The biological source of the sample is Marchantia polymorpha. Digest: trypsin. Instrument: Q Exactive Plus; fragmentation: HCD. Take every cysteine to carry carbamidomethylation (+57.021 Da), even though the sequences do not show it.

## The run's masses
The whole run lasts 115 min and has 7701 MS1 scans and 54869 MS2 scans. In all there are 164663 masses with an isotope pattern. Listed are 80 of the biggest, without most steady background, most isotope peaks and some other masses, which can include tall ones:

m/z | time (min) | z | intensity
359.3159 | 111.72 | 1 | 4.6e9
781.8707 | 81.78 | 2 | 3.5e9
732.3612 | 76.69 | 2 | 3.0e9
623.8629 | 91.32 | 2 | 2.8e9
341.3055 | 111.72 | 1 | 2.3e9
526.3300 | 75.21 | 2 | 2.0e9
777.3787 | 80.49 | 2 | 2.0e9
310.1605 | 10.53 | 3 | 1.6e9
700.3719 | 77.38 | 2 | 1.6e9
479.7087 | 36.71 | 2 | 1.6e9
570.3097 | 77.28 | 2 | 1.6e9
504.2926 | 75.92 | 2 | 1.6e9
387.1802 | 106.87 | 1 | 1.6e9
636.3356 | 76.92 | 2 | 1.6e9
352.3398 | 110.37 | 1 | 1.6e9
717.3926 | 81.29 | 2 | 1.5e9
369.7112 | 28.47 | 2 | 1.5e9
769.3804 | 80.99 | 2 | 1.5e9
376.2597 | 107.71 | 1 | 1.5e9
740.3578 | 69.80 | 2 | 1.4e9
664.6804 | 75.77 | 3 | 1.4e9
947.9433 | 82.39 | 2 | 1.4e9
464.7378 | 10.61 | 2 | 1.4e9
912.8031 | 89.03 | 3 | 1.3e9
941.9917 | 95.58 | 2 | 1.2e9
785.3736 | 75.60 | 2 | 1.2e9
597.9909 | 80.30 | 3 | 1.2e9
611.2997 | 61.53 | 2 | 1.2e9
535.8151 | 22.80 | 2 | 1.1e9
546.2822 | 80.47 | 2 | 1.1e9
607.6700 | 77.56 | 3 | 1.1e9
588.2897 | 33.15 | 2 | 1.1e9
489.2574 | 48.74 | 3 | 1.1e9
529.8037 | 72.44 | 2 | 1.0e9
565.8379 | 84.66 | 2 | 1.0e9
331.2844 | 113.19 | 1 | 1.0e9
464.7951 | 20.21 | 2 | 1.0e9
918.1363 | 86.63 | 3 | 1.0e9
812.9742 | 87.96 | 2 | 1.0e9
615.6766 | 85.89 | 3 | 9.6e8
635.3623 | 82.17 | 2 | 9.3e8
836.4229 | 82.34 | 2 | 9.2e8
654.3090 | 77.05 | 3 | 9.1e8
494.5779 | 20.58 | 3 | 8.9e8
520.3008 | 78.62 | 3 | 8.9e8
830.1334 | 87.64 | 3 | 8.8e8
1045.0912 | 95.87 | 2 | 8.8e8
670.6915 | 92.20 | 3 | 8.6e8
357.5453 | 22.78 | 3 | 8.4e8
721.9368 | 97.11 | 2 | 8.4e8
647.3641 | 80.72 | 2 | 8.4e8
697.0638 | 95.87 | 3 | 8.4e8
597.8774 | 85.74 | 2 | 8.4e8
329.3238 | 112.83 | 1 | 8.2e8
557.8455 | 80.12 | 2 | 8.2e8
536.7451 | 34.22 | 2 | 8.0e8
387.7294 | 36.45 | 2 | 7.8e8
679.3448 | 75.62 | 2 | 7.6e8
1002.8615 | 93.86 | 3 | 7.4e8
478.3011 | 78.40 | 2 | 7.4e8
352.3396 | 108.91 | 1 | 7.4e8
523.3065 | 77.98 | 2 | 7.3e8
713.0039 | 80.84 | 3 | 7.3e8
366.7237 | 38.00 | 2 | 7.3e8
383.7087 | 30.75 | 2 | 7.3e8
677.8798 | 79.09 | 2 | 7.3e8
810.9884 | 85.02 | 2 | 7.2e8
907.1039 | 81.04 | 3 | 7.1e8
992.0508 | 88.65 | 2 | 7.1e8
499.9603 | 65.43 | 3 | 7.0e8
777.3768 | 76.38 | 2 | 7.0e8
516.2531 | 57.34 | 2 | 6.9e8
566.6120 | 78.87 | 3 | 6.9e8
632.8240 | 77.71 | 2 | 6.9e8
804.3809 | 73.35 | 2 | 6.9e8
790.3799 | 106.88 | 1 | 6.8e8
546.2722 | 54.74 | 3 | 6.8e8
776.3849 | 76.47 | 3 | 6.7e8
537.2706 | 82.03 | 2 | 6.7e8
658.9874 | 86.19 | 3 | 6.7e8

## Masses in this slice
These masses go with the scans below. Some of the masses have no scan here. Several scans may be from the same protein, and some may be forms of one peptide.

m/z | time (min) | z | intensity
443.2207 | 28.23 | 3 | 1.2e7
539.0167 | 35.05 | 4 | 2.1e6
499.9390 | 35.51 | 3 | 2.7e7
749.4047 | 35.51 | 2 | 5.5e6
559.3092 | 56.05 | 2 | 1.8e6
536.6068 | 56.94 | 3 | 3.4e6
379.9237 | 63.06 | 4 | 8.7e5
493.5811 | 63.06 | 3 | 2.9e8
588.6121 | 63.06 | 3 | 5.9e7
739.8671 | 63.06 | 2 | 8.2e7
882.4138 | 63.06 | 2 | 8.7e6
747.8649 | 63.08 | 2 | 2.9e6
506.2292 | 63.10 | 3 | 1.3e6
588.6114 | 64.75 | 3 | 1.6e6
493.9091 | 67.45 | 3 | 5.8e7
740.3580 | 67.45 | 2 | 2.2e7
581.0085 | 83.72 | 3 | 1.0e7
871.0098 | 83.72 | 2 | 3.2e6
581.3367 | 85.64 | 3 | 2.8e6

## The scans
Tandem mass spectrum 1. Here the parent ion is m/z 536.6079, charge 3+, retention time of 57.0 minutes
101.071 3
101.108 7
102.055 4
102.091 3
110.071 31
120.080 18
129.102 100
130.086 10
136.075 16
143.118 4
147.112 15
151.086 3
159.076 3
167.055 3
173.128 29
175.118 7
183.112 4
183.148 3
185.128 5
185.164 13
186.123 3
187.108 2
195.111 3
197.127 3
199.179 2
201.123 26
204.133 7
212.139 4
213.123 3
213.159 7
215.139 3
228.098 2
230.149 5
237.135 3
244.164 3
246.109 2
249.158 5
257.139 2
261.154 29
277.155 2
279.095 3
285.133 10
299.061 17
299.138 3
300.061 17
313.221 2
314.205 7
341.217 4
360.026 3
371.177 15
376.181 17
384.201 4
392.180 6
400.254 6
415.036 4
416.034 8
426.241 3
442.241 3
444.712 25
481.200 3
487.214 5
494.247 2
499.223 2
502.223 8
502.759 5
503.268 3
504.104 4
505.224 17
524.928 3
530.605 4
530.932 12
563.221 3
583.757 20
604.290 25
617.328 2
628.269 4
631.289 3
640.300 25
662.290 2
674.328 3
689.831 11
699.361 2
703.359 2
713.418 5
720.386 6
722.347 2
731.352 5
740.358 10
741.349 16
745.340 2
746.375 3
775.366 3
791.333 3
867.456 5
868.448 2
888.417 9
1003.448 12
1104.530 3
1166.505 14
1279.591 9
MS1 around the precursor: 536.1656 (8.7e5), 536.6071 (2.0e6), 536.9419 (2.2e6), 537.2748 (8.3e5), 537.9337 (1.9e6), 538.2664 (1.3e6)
Suggested sequence: KTVLYDFHVEN(+0.98)GGK (confident)
Interpreted peaks:
mz,ion
147.112,y1
204.133,y2
261.154,y3
376.181,y4
505.224,y5
604.290,y6
741.349,y7
371.177,y7 2+
888.417,y8
444.712,y8 2+
1003.448,y9
502.223,y9 2+
1166.505,y10
583.757,y10 2+
1279.591,y11
640.300,y11 2+
689.831,y12 2+
740.358,y13 2+
230.149,b2
720.386,b6
867.456,b7
502.759,b8 2+
674.328,b11 2+
731.352,b13 2+
129.102,y1-H2O
130.086,y1-NH3
186.123,y2-H2O
187.108,y2-NH3
487.214,y5-H2O
631.289,y11-H2O 2+
212.139,b2-H2O
213.123,b2-NH3
703.359,b6-NH3
494.247,b8-NH3 2+
722.347,b13-H2O 2+
101.108,a1
530.605,prec-H2O 3+
530.932,prec-NH3 3+
173.128,int TV-CO
183.112,int TV-H2O
185.164,int VL-CO
201.123,int TV
213.159,int VL
237.135,int HV
249.158,int LY-CO
257.139,int FH-CO
277.155,int LY
279.095,int YD
285.133,int FH
314.205,int TVL
384.201,int FHV
392.180,int LYD
481.200,int HVEN(+0.98)
563.221,int YDFH
102.055,E immonium
110.071,H immonium
120.080,F immonium
136.075,Y immonium

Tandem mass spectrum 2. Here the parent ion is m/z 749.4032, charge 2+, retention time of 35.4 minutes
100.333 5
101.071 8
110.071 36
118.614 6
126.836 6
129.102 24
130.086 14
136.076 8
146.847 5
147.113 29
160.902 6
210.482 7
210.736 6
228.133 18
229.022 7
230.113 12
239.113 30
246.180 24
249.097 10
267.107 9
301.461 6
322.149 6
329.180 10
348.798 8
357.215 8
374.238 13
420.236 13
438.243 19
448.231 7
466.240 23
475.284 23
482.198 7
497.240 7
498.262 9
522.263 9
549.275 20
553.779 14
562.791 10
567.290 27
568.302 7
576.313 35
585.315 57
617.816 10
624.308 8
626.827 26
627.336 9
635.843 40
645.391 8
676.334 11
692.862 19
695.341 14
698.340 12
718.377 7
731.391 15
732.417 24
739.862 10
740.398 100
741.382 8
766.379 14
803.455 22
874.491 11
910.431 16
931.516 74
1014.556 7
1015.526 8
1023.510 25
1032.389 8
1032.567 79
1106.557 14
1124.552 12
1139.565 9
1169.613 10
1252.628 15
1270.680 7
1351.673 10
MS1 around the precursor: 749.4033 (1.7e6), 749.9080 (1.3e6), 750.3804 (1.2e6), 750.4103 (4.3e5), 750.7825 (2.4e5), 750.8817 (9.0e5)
Suggested sequence: LNTHTGAASGITQVK (confident)
Interpreted peaks:
mz,ion
147.113,y1
246.180,y2
374.238,y3
475.284,y4
645.391,y6
732.417,y7
803.455,y8
874.491,y9
931.516,y10
1032.567,y11
1169.613,y12
585.315,y12 2+
1270.680,y13
635.843,y13 2+
692.862,y14 2+
228.133,b2
329.180,b3
466.240,b4
567.290,b5
624.308,b6
695.341,b7
766.379,b8
910.431,b10
1023.510,b11
1124.552,b12
562.791,b12 2+
1252.628,b13
626.827,b13 2+
1351.673,b14
129.102,y1-H2O
130.086,y1-NH3
357.215,y3-NH3
1014.556,y11-H2O
1015.526,y11-NH3
576.313,y12-H2O 2+
627.336,y13-NH3 2+
448.231,b4-H2O
549.275,b5-H2O
1106.557,b12-H2O
553.779,b12-H2O 2+
617.816,b13-H2O 2+
438.243,a4
740.398,prec-H2O 2+
230.113,int TQ
239.113,int TH
101.071,Q immonium
110.071,H immonium

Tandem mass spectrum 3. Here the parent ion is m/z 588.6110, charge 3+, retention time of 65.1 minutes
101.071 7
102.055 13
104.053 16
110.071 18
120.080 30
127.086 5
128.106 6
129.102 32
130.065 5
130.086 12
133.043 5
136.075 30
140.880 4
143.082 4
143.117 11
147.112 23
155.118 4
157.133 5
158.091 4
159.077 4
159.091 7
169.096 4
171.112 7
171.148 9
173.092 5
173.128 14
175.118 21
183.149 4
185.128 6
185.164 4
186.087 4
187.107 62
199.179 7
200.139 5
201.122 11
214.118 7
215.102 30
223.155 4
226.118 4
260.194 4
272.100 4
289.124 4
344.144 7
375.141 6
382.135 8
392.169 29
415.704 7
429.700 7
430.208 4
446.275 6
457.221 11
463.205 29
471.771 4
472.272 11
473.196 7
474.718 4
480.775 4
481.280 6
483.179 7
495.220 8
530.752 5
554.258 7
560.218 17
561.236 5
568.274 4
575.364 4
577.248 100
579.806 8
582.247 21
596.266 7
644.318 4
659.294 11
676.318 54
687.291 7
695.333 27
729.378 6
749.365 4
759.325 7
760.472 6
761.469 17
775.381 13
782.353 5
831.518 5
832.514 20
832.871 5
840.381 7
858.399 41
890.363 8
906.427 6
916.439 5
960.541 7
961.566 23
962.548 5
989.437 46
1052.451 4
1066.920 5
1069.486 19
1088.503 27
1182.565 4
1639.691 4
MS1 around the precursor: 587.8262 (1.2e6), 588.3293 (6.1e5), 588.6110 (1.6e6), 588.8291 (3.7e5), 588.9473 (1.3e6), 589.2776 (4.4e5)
Suggested sequence: VTDEHIYMVVNAGCR (confident)
Interpreted peaks:
mz,ion
175.118,y1
392.169,y3
463.205,y4
577.248,y5
289.124,y5 2+
676.318,y6
775.381,y7
906.427,y8
1069.486,y9
1182.565,y10
782.353,y13 2+
832.871,y14 2+
201.122,b2
582.247,b5
695.333,b6
858.399,b7
429.700,b7 2+
989.437,b8
495.220,b8 2+
1088.503,b9
158.091,y1-NH3
375.141,y3-NH3
560.218,y5-NH3
659.294,y6-NH3
1052.451,y9-NH3
840.381,b7-H2O
173.128,a2
554.258,a5
186.087,int NA
214.118,int VN
382.135,int DEH
483.179,int TDEH
102.055,E immonium
104.053,M immonium
110.071,H immonium
133.043,C(cam) immonium
136.075,Y immonium
Likely interfering peptide: DVEASVKWLK/2 at m/z 587.83, with y1 147.112, b2 215.102, y2 260.194, b3 344.144, y3 446.275, b7 729.378, y6 760.472, y8 960.541

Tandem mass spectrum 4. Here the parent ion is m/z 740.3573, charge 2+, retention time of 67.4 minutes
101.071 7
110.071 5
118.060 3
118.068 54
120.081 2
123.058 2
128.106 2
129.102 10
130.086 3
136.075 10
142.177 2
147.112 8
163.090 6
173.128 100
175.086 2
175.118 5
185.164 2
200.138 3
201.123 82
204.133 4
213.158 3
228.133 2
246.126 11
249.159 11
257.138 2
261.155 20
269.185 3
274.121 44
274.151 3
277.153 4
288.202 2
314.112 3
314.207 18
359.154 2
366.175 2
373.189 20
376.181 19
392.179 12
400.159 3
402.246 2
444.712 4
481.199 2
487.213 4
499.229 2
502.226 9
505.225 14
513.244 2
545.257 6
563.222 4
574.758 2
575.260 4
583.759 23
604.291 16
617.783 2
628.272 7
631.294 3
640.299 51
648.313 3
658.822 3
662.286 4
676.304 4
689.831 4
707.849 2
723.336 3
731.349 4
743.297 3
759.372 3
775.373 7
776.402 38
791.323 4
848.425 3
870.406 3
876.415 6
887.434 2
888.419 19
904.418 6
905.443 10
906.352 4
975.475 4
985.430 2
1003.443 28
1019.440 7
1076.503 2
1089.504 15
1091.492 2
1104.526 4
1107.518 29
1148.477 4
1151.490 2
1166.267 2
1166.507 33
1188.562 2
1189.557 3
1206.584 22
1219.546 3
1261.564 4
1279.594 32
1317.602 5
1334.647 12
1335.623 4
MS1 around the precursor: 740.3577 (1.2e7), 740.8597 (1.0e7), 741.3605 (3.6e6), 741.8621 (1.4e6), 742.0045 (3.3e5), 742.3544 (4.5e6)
Compared with scan 1, this peptide measures about 128.10 Da lighter. Shared peaks include scan 1's y8 2+, y9, y9 2+, y10, y10 2+, y11, y11 2+ and y12 2+.
Suggested sequence: TVLYDFHVEN(+0.98)GGK (confident)
Interpreted peaks:
mz,ion
147.112,y1
204.133,y2
261.155,y3
376.181,y4
505.225,y5
604.291,y6
888.419,y8
444.712,y8 2+
1003.443,y9
502.226,y9 2+
1166.507,y10
583.759,y10 2+
1279.594,y11
640.299,y11 2+
689.831,y12 2+
201.123,b2
314.207,b3
876.415,b7
1104.526,b9
129.102,y1-H2O
130.086,y1-NH3
359.154,y4-NH3
487.213,y5-H2O
723.336,y7-H2O
870.406,y8-H2O
985.430,y9-H2O
574.758,y10-H2O 2+
631.294,y11-H2O 2+
173.128,a2
848.425,a7
731.349,prec-H2O 2+
185.164,int VL-CO
213.158,int VL
249.159,int LY-CO
277.153,int LY
366.175,int HVE
392.179,int LYD
400.159,int DFH
481.199,int HVEN(+0.98)
499.229,int DFHV
513.244,int FHVE
563.222,int YDFH
110.071,H immonium
120.081,F immonium
136.075,Y immonium

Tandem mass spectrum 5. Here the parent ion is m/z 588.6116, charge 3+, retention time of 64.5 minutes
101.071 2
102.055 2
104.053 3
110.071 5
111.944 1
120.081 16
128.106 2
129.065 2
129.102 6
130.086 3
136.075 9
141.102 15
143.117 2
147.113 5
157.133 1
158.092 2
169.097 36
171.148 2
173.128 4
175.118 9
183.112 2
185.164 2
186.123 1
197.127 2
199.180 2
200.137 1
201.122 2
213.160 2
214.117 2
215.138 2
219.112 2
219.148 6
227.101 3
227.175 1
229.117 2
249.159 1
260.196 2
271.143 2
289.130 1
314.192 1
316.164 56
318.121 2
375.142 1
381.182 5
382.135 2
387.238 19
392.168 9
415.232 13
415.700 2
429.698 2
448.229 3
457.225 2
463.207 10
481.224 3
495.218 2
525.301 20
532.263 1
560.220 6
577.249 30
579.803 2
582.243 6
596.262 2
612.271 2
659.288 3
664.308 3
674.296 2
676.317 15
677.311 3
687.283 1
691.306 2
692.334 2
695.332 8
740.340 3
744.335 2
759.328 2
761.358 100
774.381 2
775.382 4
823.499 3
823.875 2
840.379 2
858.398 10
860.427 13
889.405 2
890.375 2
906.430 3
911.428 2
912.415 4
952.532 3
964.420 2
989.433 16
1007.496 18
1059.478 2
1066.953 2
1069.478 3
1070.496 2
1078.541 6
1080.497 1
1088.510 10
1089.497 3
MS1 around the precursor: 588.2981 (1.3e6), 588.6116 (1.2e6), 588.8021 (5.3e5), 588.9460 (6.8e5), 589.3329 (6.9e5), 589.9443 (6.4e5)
The same precursor as scan 3. Recurring here: scan 3's y3, y4, y5, y5 2+, y6, y7, y8 and y9.
Suggested sequence: VTDEHIYMVVNAGCR (confident)
Interpreted peaks:
mz,ion
175.118,y1
392.168,y3
463.207,y4
577.249,y5
289.130,y5 2+
676.317,y6
775.382,y7
906.430,y8
1069.478,y9
201.122,b2
582.243,b5
695.332,b6
858.398,b7
429.698,b7 2+
989.433,b8
495.218,b8 2+
1088.510,b9
158.092,y1-NH3
318.121,y2-NH3
375.142,y3-NH3
560.220,y5-NH3
659.288,y6-NH3
889.405,y8-NH3
823.875,y14-H2O 2+
183.112,b2-H2O
677.311,b6-H2O
840.379,b7-H2O
1070.496,b9-H2O
173.128,a2
382.135,int DEH
102.055,E immonium
104.053,M immonium
110.071,H immonium
136.075,Y immonium

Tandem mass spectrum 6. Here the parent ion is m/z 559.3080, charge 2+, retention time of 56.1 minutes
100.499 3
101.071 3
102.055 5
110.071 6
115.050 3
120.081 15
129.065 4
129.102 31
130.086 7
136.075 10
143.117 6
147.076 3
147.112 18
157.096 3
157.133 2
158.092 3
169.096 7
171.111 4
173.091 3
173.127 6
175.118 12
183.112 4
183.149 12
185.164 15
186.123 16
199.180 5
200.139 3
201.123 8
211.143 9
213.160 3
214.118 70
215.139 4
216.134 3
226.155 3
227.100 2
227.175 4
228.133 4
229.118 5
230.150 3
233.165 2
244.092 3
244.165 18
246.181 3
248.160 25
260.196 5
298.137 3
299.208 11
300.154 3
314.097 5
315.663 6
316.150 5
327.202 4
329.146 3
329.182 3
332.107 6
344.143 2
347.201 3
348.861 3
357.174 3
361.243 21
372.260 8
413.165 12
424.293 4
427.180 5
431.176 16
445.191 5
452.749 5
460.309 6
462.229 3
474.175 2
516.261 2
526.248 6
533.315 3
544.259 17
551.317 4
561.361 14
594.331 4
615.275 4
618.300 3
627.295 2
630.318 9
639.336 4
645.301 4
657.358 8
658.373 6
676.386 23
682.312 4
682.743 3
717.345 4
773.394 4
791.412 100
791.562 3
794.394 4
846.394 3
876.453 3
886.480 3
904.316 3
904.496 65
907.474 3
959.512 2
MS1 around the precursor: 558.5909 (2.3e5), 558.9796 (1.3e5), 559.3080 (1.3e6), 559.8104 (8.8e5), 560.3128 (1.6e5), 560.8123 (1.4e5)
Suggested sequence: GGVIDDTVITK (confident)
Interpreted peaks:
mz,ion
147.112,y1
248.160,y2
361.243,y3
460.309,y4
561.361,y5
676.386,y6
791.412,y7
904.496,y8
452.749,y8 2+
115.050,b2
214.118,b3
327.202,b4
129.102,y1-H2O
130.086,y1-NH3
230.150,y2-H2O
658.373,y6-H2O
773.394,y7-H2O
886.480,y8-H2O
186.123,a3
299.208,a4
157.096,int GV
173.127,int TV-CO
183.112,int TV-H2O
185.164,int VI-CO
201.123,int TV
213.160,int VI
215.139,int IT
229.118,int ID
298.137,int DTV-H2O
314.097,int DDT-H2O
316.150,int DTV
332.107,int DDT
344.143,int IDD
431.176,int DDTV
445.191,int IDDT

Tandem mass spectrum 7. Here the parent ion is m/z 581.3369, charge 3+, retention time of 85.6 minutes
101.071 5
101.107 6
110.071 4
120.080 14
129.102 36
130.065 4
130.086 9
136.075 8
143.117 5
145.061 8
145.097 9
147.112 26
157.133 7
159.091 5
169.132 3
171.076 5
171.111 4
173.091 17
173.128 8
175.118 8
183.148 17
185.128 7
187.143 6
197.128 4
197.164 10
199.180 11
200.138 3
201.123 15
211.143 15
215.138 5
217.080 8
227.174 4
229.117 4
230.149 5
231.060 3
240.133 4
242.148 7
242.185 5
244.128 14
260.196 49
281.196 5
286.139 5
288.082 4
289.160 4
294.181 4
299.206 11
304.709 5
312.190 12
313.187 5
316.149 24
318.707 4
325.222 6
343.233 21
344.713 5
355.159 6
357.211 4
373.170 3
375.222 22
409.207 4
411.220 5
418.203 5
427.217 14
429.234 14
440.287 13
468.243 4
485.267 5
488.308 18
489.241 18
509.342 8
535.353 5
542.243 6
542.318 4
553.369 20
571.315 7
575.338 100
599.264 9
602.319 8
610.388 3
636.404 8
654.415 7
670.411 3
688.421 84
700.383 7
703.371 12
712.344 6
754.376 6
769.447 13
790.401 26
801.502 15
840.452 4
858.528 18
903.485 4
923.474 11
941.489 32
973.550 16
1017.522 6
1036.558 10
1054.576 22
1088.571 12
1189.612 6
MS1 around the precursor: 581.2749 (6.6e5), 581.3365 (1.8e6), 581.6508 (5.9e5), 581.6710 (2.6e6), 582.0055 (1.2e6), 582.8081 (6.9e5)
Suggested sequence: KTLPLTDN(+0.98)GLLSIDLK (confident)
Interpreted peaks:
mz,ion
147.112,y1
260.196,y2
375.222,y3
488.308,y4
575.338,y5
688.421,y6
344.713,y6 2+
801.502,y7
858.528,y8
973.550,y9
1088.571,y10
1189.612,y11
700.383,y13 2+
230.149,b2
343.233,b3
440.287,b4
553.369,b5
654.415,b6
769.447,b7
941.489,b9
1054.576,b10
129.102,y1-H2O
130.086,y1-NH3
242.185,y2-H2O
357.211,y3-H2O
670.411,y6-H2O
325.222,b3-H2O
535.353,b5-H2O
636.404,b6-H2O
318.707,b6-H2O 2+
923.474,b9-H2O
1036.558,b10-H2O
101.107,a1
143.117,int GL-CO
171.111,int GL
173.128,int LS-CO
183.148,int LP-CO
187.143,int TL-CO
197.128,int TL-H2O
199.180,int LL-CO
201.123,int LS
211.143,int LP
215.138,int TL
217.080,int TD
227.174,int LL
229.117,int ID
231.060,int DN(+0.98)
286.139,int N(+0.98)GL
288.082,int DN(+0.98)G
294.181,int TLP-H2O
312.190,int TLP
316.149,int SID
427.217,int PLTD
429.234,int LSID
542.243,int PLTDN(+0.98)
599.264,int PLTDN(+0.98)G

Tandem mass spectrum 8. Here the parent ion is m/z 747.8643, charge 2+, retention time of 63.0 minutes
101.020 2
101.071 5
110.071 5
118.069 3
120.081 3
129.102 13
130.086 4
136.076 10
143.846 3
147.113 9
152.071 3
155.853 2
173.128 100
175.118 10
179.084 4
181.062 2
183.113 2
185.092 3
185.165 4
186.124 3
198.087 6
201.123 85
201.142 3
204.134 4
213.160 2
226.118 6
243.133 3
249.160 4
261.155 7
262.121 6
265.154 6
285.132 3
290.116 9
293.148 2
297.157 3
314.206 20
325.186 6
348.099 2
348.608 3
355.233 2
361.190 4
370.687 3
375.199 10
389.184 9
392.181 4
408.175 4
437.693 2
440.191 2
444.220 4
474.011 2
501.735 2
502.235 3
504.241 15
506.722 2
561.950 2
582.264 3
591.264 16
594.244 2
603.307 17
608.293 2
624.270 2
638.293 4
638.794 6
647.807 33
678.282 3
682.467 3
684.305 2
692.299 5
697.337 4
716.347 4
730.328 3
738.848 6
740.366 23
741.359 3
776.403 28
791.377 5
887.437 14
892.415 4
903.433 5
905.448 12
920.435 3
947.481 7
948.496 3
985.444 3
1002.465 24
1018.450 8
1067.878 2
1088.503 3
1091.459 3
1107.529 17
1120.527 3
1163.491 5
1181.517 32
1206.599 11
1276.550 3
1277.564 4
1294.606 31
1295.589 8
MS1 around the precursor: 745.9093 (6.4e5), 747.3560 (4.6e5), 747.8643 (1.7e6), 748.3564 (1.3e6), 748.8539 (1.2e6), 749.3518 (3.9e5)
Suggested sequence: no reliable match

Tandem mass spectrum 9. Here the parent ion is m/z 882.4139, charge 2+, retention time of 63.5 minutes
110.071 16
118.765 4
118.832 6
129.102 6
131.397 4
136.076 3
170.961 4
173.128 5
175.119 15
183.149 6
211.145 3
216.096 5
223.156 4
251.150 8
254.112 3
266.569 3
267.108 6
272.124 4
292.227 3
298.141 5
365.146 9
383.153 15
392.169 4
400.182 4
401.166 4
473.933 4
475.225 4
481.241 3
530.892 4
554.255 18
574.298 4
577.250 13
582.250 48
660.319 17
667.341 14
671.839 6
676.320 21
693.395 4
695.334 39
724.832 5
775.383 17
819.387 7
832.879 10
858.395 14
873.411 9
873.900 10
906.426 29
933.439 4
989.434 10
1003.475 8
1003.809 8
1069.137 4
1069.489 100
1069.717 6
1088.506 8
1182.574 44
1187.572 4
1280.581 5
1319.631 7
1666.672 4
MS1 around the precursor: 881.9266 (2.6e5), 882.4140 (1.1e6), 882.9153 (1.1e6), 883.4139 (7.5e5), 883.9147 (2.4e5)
The same neutral mass as scan 5, in a different charge state. Recurring here: that scan's b9, y1, y3, y5, y6, y7, y8 and y9.
Suggested sequence: VTDEHIYMVVNAGCR (confident)
Interpreted peaks:
mz,ion
175.119,y1
392.169,y3
577.250,y5
676.320,y6
775.383,y7
906.426,y8
1069.489,y9
1182.574,y10
1319.631,y11
660.319,y11 2+
832.879,y14 2+
582.250,b5
695.334,b6
858.395,b7
989.434,b8
1088.506,b9
1187.572,b10
298.141,b3-H2O
173.128,a2
554.255,a5
667.341,a6
873.411,prec-H2O 2+
873.900,prec-NH3 2+
223.156,int HI-CO
251.150,int HI
267.108,int EH
110.071,H immonium
136.076,Y immonium

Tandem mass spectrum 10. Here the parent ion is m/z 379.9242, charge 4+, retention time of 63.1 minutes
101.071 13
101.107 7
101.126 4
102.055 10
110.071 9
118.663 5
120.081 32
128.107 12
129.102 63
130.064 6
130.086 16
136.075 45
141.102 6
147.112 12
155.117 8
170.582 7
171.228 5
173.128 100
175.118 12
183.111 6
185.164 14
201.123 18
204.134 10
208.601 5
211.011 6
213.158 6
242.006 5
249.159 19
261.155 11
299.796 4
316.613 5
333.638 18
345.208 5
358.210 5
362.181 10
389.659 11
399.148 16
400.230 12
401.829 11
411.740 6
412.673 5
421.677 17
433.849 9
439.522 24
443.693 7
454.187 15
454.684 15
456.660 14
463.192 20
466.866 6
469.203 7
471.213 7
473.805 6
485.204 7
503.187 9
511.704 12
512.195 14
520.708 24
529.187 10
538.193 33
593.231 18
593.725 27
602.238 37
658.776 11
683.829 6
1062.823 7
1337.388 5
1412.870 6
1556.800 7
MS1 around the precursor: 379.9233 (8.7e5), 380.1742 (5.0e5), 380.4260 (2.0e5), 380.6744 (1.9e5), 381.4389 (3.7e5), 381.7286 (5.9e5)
Compared with scan 4, the neutral mass is about 36.97 Da heavier. Recurring here: that scan's b2, y1, y2 and y3. Moved by the same mass, divided by the ion's charge: scan 4's y8 2+ to 463.192, y9 2+ to 520.708, y10 2+ to 602.238, y11 2+ to 658.776.
Suggested sequence: TVLYDFHVENGGK with a calcium ion in place of two protons (+37.947 Da); the site is not settled (fairly confident)
Interpreted peaks:
mz,ion
147.112,y1
204.134,y2
261.155,y3
389.659,y7 2+
463.192,y8 2+
520.708,y9 2+
602.238,y10 2+
401.829,y10 3+
658.776,y11 2+
439.522,y11 3+
201.123,b2
129.102,y1-H2O
130.086,y1-NH3
454.187,y8-H2O 2+
454.684,y8-NH3 2+
511.704,y9-H2O 2+
512.195,y9-NH3 2+
593.231,y10-H2O 2+
593.725,y10-NH3 2+
183.111,b2-H2O
173.128,a2
185.164,int VL-CO
213.158,int VL
101.107,K immonium
110.071,H immonium
120.081,F immonium
136.075,Y immonium

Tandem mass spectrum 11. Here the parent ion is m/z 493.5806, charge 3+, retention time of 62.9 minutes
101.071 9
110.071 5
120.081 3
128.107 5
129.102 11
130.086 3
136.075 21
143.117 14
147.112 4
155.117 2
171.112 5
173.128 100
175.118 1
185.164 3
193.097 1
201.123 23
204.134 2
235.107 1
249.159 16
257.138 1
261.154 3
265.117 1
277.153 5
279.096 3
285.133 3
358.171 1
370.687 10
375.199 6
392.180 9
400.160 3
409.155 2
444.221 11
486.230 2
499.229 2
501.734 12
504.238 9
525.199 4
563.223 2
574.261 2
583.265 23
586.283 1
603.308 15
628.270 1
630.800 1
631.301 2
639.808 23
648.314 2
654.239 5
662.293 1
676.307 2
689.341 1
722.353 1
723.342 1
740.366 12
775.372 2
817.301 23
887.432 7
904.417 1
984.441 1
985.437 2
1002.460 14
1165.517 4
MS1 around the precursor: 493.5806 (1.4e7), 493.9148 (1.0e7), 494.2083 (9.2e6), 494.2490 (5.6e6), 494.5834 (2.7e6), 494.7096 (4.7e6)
Against scan 4, this peptide measures about 0.98 Da lighter. Shared peaks include scan 4's b2, y1, y2 and y3. Shifted by that mass, divided by the ion's charge: scan 4's y4 to 375.199, y5 to 504.238, y6 to 603.308, y8 to 887.432, y8 2+ to 444.221.
Suggested sequence: TVLYDFHVENGGK (confident)
Interpreted peaks:
mz,ion
147.112,y1
204.134,y2
261.154,y3
375.199,y4
504.238,y5
603.308,y6
740.366,y7
370.687,y7 2+
887.432,y8
444.221,y8 2+
1002.460,y9
501.734,y9 2+
1165.517,y10
583.265,y10 2+
639.808,y11 2+
689.341,y12 2+
201.123,b2
129.102,y1-H2O
130.086,y1-NH3
358.171,y4-NH3
486.230,y5-H2O
586.283,y6-NH3
722.353,y7-H2O
723.342,y7-NH3
984.441,y9-H2O
985.437,y9-NH3
574.261,y10-H2O 2+
630.800,y11-H2O 2+
173.128,a2
249.159,int LY-CO
257.138,int FH-CO
277.153,int LY
279.096,int YD
285.133,int FH
392.180,int LYD
400.160,int DFH
499.229,int DFHV
563.223,int YDFH
110.071,H immonium
120.081,F immonium
136.075,Y immonium
631.301,y11-H2O 2+ isotope

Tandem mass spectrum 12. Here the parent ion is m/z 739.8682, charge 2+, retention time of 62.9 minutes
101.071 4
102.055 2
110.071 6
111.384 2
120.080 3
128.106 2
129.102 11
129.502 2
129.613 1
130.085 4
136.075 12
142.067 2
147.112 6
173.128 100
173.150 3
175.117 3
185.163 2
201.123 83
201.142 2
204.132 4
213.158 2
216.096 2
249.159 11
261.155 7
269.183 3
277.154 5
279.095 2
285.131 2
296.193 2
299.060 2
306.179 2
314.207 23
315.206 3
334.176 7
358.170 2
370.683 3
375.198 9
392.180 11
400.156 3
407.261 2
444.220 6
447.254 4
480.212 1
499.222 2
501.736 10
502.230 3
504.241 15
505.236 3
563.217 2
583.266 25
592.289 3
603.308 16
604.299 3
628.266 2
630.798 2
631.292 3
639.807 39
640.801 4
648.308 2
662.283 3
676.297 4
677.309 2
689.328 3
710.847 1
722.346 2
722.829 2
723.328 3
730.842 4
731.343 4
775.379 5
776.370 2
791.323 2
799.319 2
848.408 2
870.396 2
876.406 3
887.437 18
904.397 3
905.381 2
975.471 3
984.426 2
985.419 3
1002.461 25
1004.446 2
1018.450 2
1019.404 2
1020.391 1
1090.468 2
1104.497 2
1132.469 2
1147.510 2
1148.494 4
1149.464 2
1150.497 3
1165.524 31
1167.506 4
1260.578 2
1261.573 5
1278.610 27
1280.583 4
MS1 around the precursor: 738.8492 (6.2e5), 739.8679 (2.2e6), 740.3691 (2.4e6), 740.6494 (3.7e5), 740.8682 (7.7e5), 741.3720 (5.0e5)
The same neutral mass as scan 11, in a different charge state and at about the same time. Shared peaks include scan 11's y7 2+, y8, y8 2+, y9, y9 2+, y10, y10 2+ and y11 2+.
Suggested sequence: TVLYDFHVENGGK (confident)
Interpreted peaks:
mz,ion
147.112,y1
204.132,y2
261.155,y3
375.198,y4
504.241,y5
603.308,y6
370.683,y7 2+
887.437,y8
444.220,y8 2+
1002.461,y9
501.736,y9 2+
1165.524,y10
583.266,y10 2+
1278.610,y11
639.807,y11 2+
201.123,b2
314.207,b3
129.102,y1-H2O
130.085,y1-NH3
358.170,y4-NH3
1147.510,y10-H2O
1148.494,y10-NH3
1261.573,y11-NH3
630.798,y11-H2O 2+
631.292,y11-NH3 2+
296.193,b3-H2O
173.128,a2
185.163,int VL-CO
213.158,int VL
249.159,int LY-CO
277.154,int LY
279.095,int YD
392.180,int LYD
102.055,E immonium
110.071,H immonium
120.080,F immonium
136.075,Y immonium

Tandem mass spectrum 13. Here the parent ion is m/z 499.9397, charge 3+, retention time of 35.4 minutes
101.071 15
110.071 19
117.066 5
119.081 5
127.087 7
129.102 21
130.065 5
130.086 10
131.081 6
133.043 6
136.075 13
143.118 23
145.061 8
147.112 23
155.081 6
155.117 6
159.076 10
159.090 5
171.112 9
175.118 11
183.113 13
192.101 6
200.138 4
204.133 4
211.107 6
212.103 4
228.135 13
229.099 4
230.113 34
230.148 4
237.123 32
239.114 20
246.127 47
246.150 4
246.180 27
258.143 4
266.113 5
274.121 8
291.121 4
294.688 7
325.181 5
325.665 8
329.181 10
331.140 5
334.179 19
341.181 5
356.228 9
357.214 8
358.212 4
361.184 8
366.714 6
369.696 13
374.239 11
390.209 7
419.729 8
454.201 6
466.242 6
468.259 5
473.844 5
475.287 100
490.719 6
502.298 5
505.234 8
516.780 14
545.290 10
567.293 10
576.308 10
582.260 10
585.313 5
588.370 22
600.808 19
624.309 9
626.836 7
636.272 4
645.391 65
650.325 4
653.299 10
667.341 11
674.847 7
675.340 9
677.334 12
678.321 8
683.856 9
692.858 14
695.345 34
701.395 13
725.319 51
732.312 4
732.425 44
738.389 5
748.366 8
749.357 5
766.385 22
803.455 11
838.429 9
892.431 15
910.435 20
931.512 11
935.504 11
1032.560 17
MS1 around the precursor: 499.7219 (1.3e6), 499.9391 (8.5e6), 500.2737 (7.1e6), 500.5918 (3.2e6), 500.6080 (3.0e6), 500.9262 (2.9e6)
The same neutral mass as scan 2, at another charge and at about the same time. Shared peaks include that scan's y4, y6, y7, y8, y10, y11, y12 2+ and y14 2+.
Suggested sequence: LNTHTGAASGITQVK (confident)
Interpreted peaks:
mz,ion
147.112,y1
246.180,y2
374.239,y3
475.287,y4
588.370,y5
294.688,y5 2+
645.391,y6
732.425,y7
366.714,y7 2+
803.455,y8
931.512,y10
1032.560,y11
516.780,y11 2+
585.313,y12 2+
692.858,y14 2+
228.135,b2
329.181,b3
466.242,b4
567.293,b5
624.309,b6
695.345,b7
766.385,b8
910.435,b10
129.102,y1-H2O
130.086,y1-NH3
356.228,y3-H2O
357.214,y3-NH3
576.308,y12-H2O 2+
626.836,y13-H2O 2+
683.856,y14-H2O 2+
211.107,b2-NH3
677.334,b7-H2O
678.321,b7-NH3
748.366,b8-H2O
749.357,b8-NH3
892.431,b10-H2O
667.341,b14-H2O 2+
200.138,a2
738.389,a8
117.066,int SG-CO
131.081,int TG-CO
143.118,int GI-CO
145.061,int SG
159.076,int TG
171.112,int GI
212.103,int TQ-H2O
230.113,int TQ
239.114,int TH
258.143,int SGI
454.201,int NTHT
101.071,Q immonium
110.071,H immonium

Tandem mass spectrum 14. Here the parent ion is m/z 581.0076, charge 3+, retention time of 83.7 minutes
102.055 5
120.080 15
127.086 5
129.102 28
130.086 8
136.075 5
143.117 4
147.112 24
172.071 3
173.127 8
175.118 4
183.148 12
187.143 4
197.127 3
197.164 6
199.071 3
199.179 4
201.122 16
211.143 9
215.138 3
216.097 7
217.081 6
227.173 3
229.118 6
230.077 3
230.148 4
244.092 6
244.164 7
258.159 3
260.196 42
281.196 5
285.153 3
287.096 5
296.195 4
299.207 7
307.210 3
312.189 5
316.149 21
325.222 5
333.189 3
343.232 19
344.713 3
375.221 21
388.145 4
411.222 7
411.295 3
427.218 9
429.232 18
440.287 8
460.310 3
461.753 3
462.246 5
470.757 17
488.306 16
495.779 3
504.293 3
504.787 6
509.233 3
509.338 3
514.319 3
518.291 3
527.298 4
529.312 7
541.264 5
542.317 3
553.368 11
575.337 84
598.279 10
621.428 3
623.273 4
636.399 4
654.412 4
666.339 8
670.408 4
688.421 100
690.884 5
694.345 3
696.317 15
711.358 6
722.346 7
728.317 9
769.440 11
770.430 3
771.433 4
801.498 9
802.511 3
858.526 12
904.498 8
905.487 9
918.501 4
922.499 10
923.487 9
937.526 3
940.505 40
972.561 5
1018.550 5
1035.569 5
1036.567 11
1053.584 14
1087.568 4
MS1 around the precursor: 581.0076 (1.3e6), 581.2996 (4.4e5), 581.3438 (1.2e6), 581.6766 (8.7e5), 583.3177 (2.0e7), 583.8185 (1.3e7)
Against scan 7, the neutral mass is about 0.99 Da lighter. Shared peaks include scan 7's y2, y3, y4, y5, y6, y6 2+, y7 and y8. Moved by the same mass: that scan's b9 to 940.505, b10 to 1053.584, y9 to 972.561.
Suggested sequence: KTLPLTDNGLLSIDLK (confident)
Interpreted peaks:
mz,ion
147.112,y1
260.196,y2
375.221,y3
488.306,y4
575.337,y5
688.421,y6
344.713,y6 2+
801.498,y7
858.526,y8
972.561,y9
230.148,b2
343.232,b3
440.287,b4
553.368,b5
654.412,b6
769.440,b7
940.505,b9
470.757,b9 2+
1053.584,b10
527.298,b10 2+
129.102,y1-H2O
130.086,y1-NH3
670.408,y6-H2O
690.884,y13-H2O 2+
325.222,b3-H2O
636.399,b6-H2O
922.499,b9-H2O
923.487,b9-NH3
461.753,b9-H2O 2+
462.246,b9-NH3 2+
1035.569,b10-H2O
1036.567,b10-NH3
518.291,b10-H2O 2+
172.071,int NG
173.127,int LS-CO
183.148,int LP-CO
187.143,int TL-CO
197.127,int TL-H2O
199.071,int TD-H2O
199.179,int LL-CO
201.122,int LS
211.143,int LP
215.138,int TL
217.081,int TD
227.173,int LL
229.118,int ID
230.077,int DN
285.153,int NGL
287.096,int DNG
312.189,int TLP
316.149,int SID
388.145,int TDNG
427.218,int PLTD
429.232,int LSID
598.279,int PLTDNG

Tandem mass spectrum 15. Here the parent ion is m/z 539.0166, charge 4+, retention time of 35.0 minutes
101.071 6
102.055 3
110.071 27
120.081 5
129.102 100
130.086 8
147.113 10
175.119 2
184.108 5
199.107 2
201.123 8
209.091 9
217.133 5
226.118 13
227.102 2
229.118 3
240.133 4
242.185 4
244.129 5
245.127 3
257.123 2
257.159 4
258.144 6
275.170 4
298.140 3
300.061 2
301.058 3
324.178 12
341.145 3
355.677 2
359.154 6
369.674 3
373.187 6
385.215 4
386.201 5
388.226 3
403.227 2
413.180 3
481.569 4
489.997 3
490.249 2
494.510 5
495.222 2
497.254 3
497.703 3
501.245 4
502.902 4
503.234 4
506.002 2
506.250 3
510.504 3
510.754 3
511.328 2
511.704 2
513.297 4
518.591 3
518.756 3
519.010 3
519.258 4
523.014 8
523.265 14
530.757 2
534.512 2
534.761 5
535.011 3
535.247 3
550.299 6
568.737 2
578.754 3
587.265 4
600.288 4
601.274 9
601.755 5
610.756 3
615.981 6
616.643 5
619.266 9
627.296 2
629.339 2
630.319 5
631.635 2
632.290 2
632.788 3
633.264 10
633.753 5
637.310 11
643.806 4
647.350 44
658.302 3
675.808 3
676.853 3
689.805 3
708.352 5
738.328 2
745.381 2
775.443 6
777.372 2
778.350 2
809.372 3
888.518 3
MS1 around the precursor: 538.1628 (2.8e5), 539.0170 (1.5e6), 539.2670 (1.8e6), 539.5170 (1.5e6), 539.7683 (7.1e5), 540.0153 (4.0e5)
Suggested sequence: DKDLEHM(+15.99)ENHLKPFQQK (confident)
Interpreted peaks:
mz,ion
147.113,y1
275.170,y2
403.227,y3
550.299,y4
647.350,y5
324.178,y5 2+
775.443,y6
388.226,y6 2+
888.518,y7
513.297,y8 2+
708.352,y11 2+
637.310,y15 3+
244.129,b2
359.154,b3
601.274,b5
369.674,b6 2+
633.264,b10 2+
689.805,b11 2+
502.902,b12 3+
535.247,b13 3+
129.102,y1-H2O
130.086,y1-NH3
257.159,y2-H2O
258.144,y2-NH3
385.215,y3-H2O
386.201,y3-NH3
630.319,y5-NH3
226.118,b2-H2O
227.102,b2-NH3
341.145,b3-H2O
523.014,prec-CH4SO 4+
534.512,prec-H2O 4+
534.761,prec-NH3 4+
373.187,int PFQ
495.222,int DLEH
501.245,int PFQQ
101.071,Q immonium
102.055,E immonium
110.071,H immonium
120.081,F immonium
503.234,b12 3+ isotope
523.265,prec-CH4SO 4+ isotope
535.011,prec-NH3 4+ isotope

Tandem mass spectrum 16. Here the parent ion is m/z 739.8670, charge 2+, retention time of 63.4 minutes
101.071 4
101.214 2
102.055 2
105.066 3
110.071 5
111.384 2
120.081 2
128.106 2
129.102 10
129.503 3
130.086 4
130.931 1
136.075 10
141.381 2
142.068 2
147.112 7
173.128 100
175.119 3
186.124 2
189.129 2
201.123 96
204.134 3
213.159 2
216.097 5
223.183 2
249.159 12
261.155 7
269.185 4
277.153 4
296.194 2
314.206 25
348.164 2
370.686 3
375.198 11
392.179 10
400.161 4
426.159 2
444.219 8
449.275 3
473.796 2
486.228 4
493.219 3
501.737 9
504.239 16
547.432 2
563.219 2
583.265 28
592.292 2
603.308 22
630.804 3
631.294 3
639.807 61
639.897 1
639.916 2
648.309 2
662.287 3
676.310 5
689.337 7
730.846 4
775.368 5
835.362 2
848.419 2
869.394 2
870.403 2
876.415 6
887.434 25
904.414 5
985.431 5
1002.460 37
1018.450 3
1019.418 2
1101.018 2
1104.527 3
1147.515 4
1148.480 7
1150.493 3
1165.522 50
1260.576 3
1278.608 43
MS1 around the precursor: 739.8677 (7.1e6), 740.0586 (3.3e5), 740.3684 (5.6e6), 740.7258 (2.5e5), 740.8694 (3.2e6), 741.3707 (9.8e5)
Same neutral mass as scan 11, in a different charge state and at about the same time. Recurring here: scan 11's y8, y8 2+, y9, y9 2+, y10, y10 2+, y11 2+ and y12 2+.
Suggested sequence: TVLYDFHVENGGK (confident)
Interpreted peaks:
mz,ion
147.112,y1
204.134,y2
261.155,y3
375.198,y4
504.239,y5
603.308,y6
370.686,y7 2+
887.434,y8
444.219,y8 2+
1002.460,y9
501.737,y9 2+
1165.522,y10
583.265,y10 2+
1278.608,y11
639.807,y11 2+
689.337,y12 2+
201.123,b2
314.206,b3
592.292,b5
876.415,b7
1104.527,b9
129.102,y1-H2O
130.086,y1-NH3
186.124,y2-H2O
486.228,y5-H2O
870.403,y8-NH3
985.431,y9-NH3
493.219,y9-NH3 2+
1147.515,y10-H2O
630.804,y11-H2O 2+
631.294,y11-NH3 2+
296.194,b3-H2O
173.128,a2
213.159,int VL
249.159,int LY-CO
277.153,int LY
392.179,int LYD
400.161,int DFH
563.219,int YDFH
102.055,E immonium
110.071,H immonium
120.081,F immonium
136.075,Y immonium

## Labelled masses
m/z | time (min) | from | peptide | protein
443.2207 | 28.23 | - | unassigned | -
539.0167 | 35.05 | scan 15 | DKDLEHM(+15.99)ENHLKPFQQK | Aminomethyltransferase, mitochondrial (A0A176WBQ4)
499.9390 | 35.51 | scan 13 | LNTHTGAASGITQVK | Uncharacterized protein (A0A176VBT1)
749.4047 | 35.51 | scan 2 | LNTHTGAASGITQVK | Uncharacterized protein (A0A176VBT1)
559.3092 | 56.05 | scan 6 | GGVIDDTVITK | Aminomethyltransferase, mitochondrial (A0A176WBQ4)
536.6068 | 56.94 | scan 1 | KTVLYDFHVEN(+0.98)GGK | Aminomethyltransferase, mitochondrial (A0A176WBQ4)
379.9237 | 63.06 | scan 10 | TVLYDFHVENGGK, carrying a calcium ion in place of two protons (+37.947 Da) at an undetermined site | Aminomethyltransferase, mitochondrial (A0A176WBQ4)
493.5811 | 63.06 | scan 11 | TVLYDFHVENGGK | Aminomethyltransferase, mitochondrial (A0A176WBQ4)
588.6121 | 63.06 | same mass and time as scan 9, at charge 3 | VTDEHIYMVVNAGCR | Aminomethyltransferase, mitochondrial (A0A176WBQ4)
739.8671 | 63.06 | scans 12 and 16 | TVLYDFHVENGGK | Aminomethyltransferase, mitochondrial (A0A176WBQ4)
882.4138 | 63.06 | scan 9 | VTDEHIYMVVNAGCR | Aminomethyltransferase, mitochondrial (A0A176WBQ4)
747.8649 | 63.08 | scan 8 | unassigned | -
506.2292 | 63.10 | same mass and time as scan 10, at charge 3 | TVLYDFHVENGGK and a calcium ion in place of two protons (+37.947 Da), position not fixed by the fragments | Aminomethyltransferase, mitochondrial (A0A176WBQ4)
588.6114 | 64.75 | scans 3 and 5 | VTDEHIYMVVNAGCR | Aminomethyltransferase, mitochondrial (A0A176WBQ4)
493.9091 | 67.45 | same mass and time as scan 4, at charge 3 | TVLYDFHVEN(+0.98)GGK | Aminomethyltransferase, mitochondrial (A0A176WBQ4)
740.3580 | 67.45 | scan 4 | TVLYDFHVEN(+0.98)GGK | Aminomethyltransferase, mitochondrial (A0A176WBQ4)
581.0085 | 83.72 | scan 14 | KTLPLTDNGLLSIDLK | Uncharacterized protein (A0A176VBT1)
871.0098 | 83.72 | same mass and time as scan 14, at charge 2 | KTLPLTDNGLLSIDLK | Uncharacterized protein (A0A176VBT1)
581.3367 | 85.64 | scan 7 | KTLPLTDN(+0.98)GLLSIDLK | Uncharacterized protein (A0A176VBT1)

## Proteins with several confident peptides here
- Scans 1, 3, 4, 5, 6, 9, 10, 11, 12, 15 and 16: 5 peptides of Aminomethyltransferase, mitochondrial (AXG93_1474s1190, A0A176WBQ4). These scans cover residues 465-478 and 554-596 of its 835 residues.
- Scans 2, 7, 13 and 14: 2 peptides of Uncharacterized protein (AXG93_2727s1350, A0A176VBT1). These scans cover residues 36-50 and 82-97 of its 168 residues.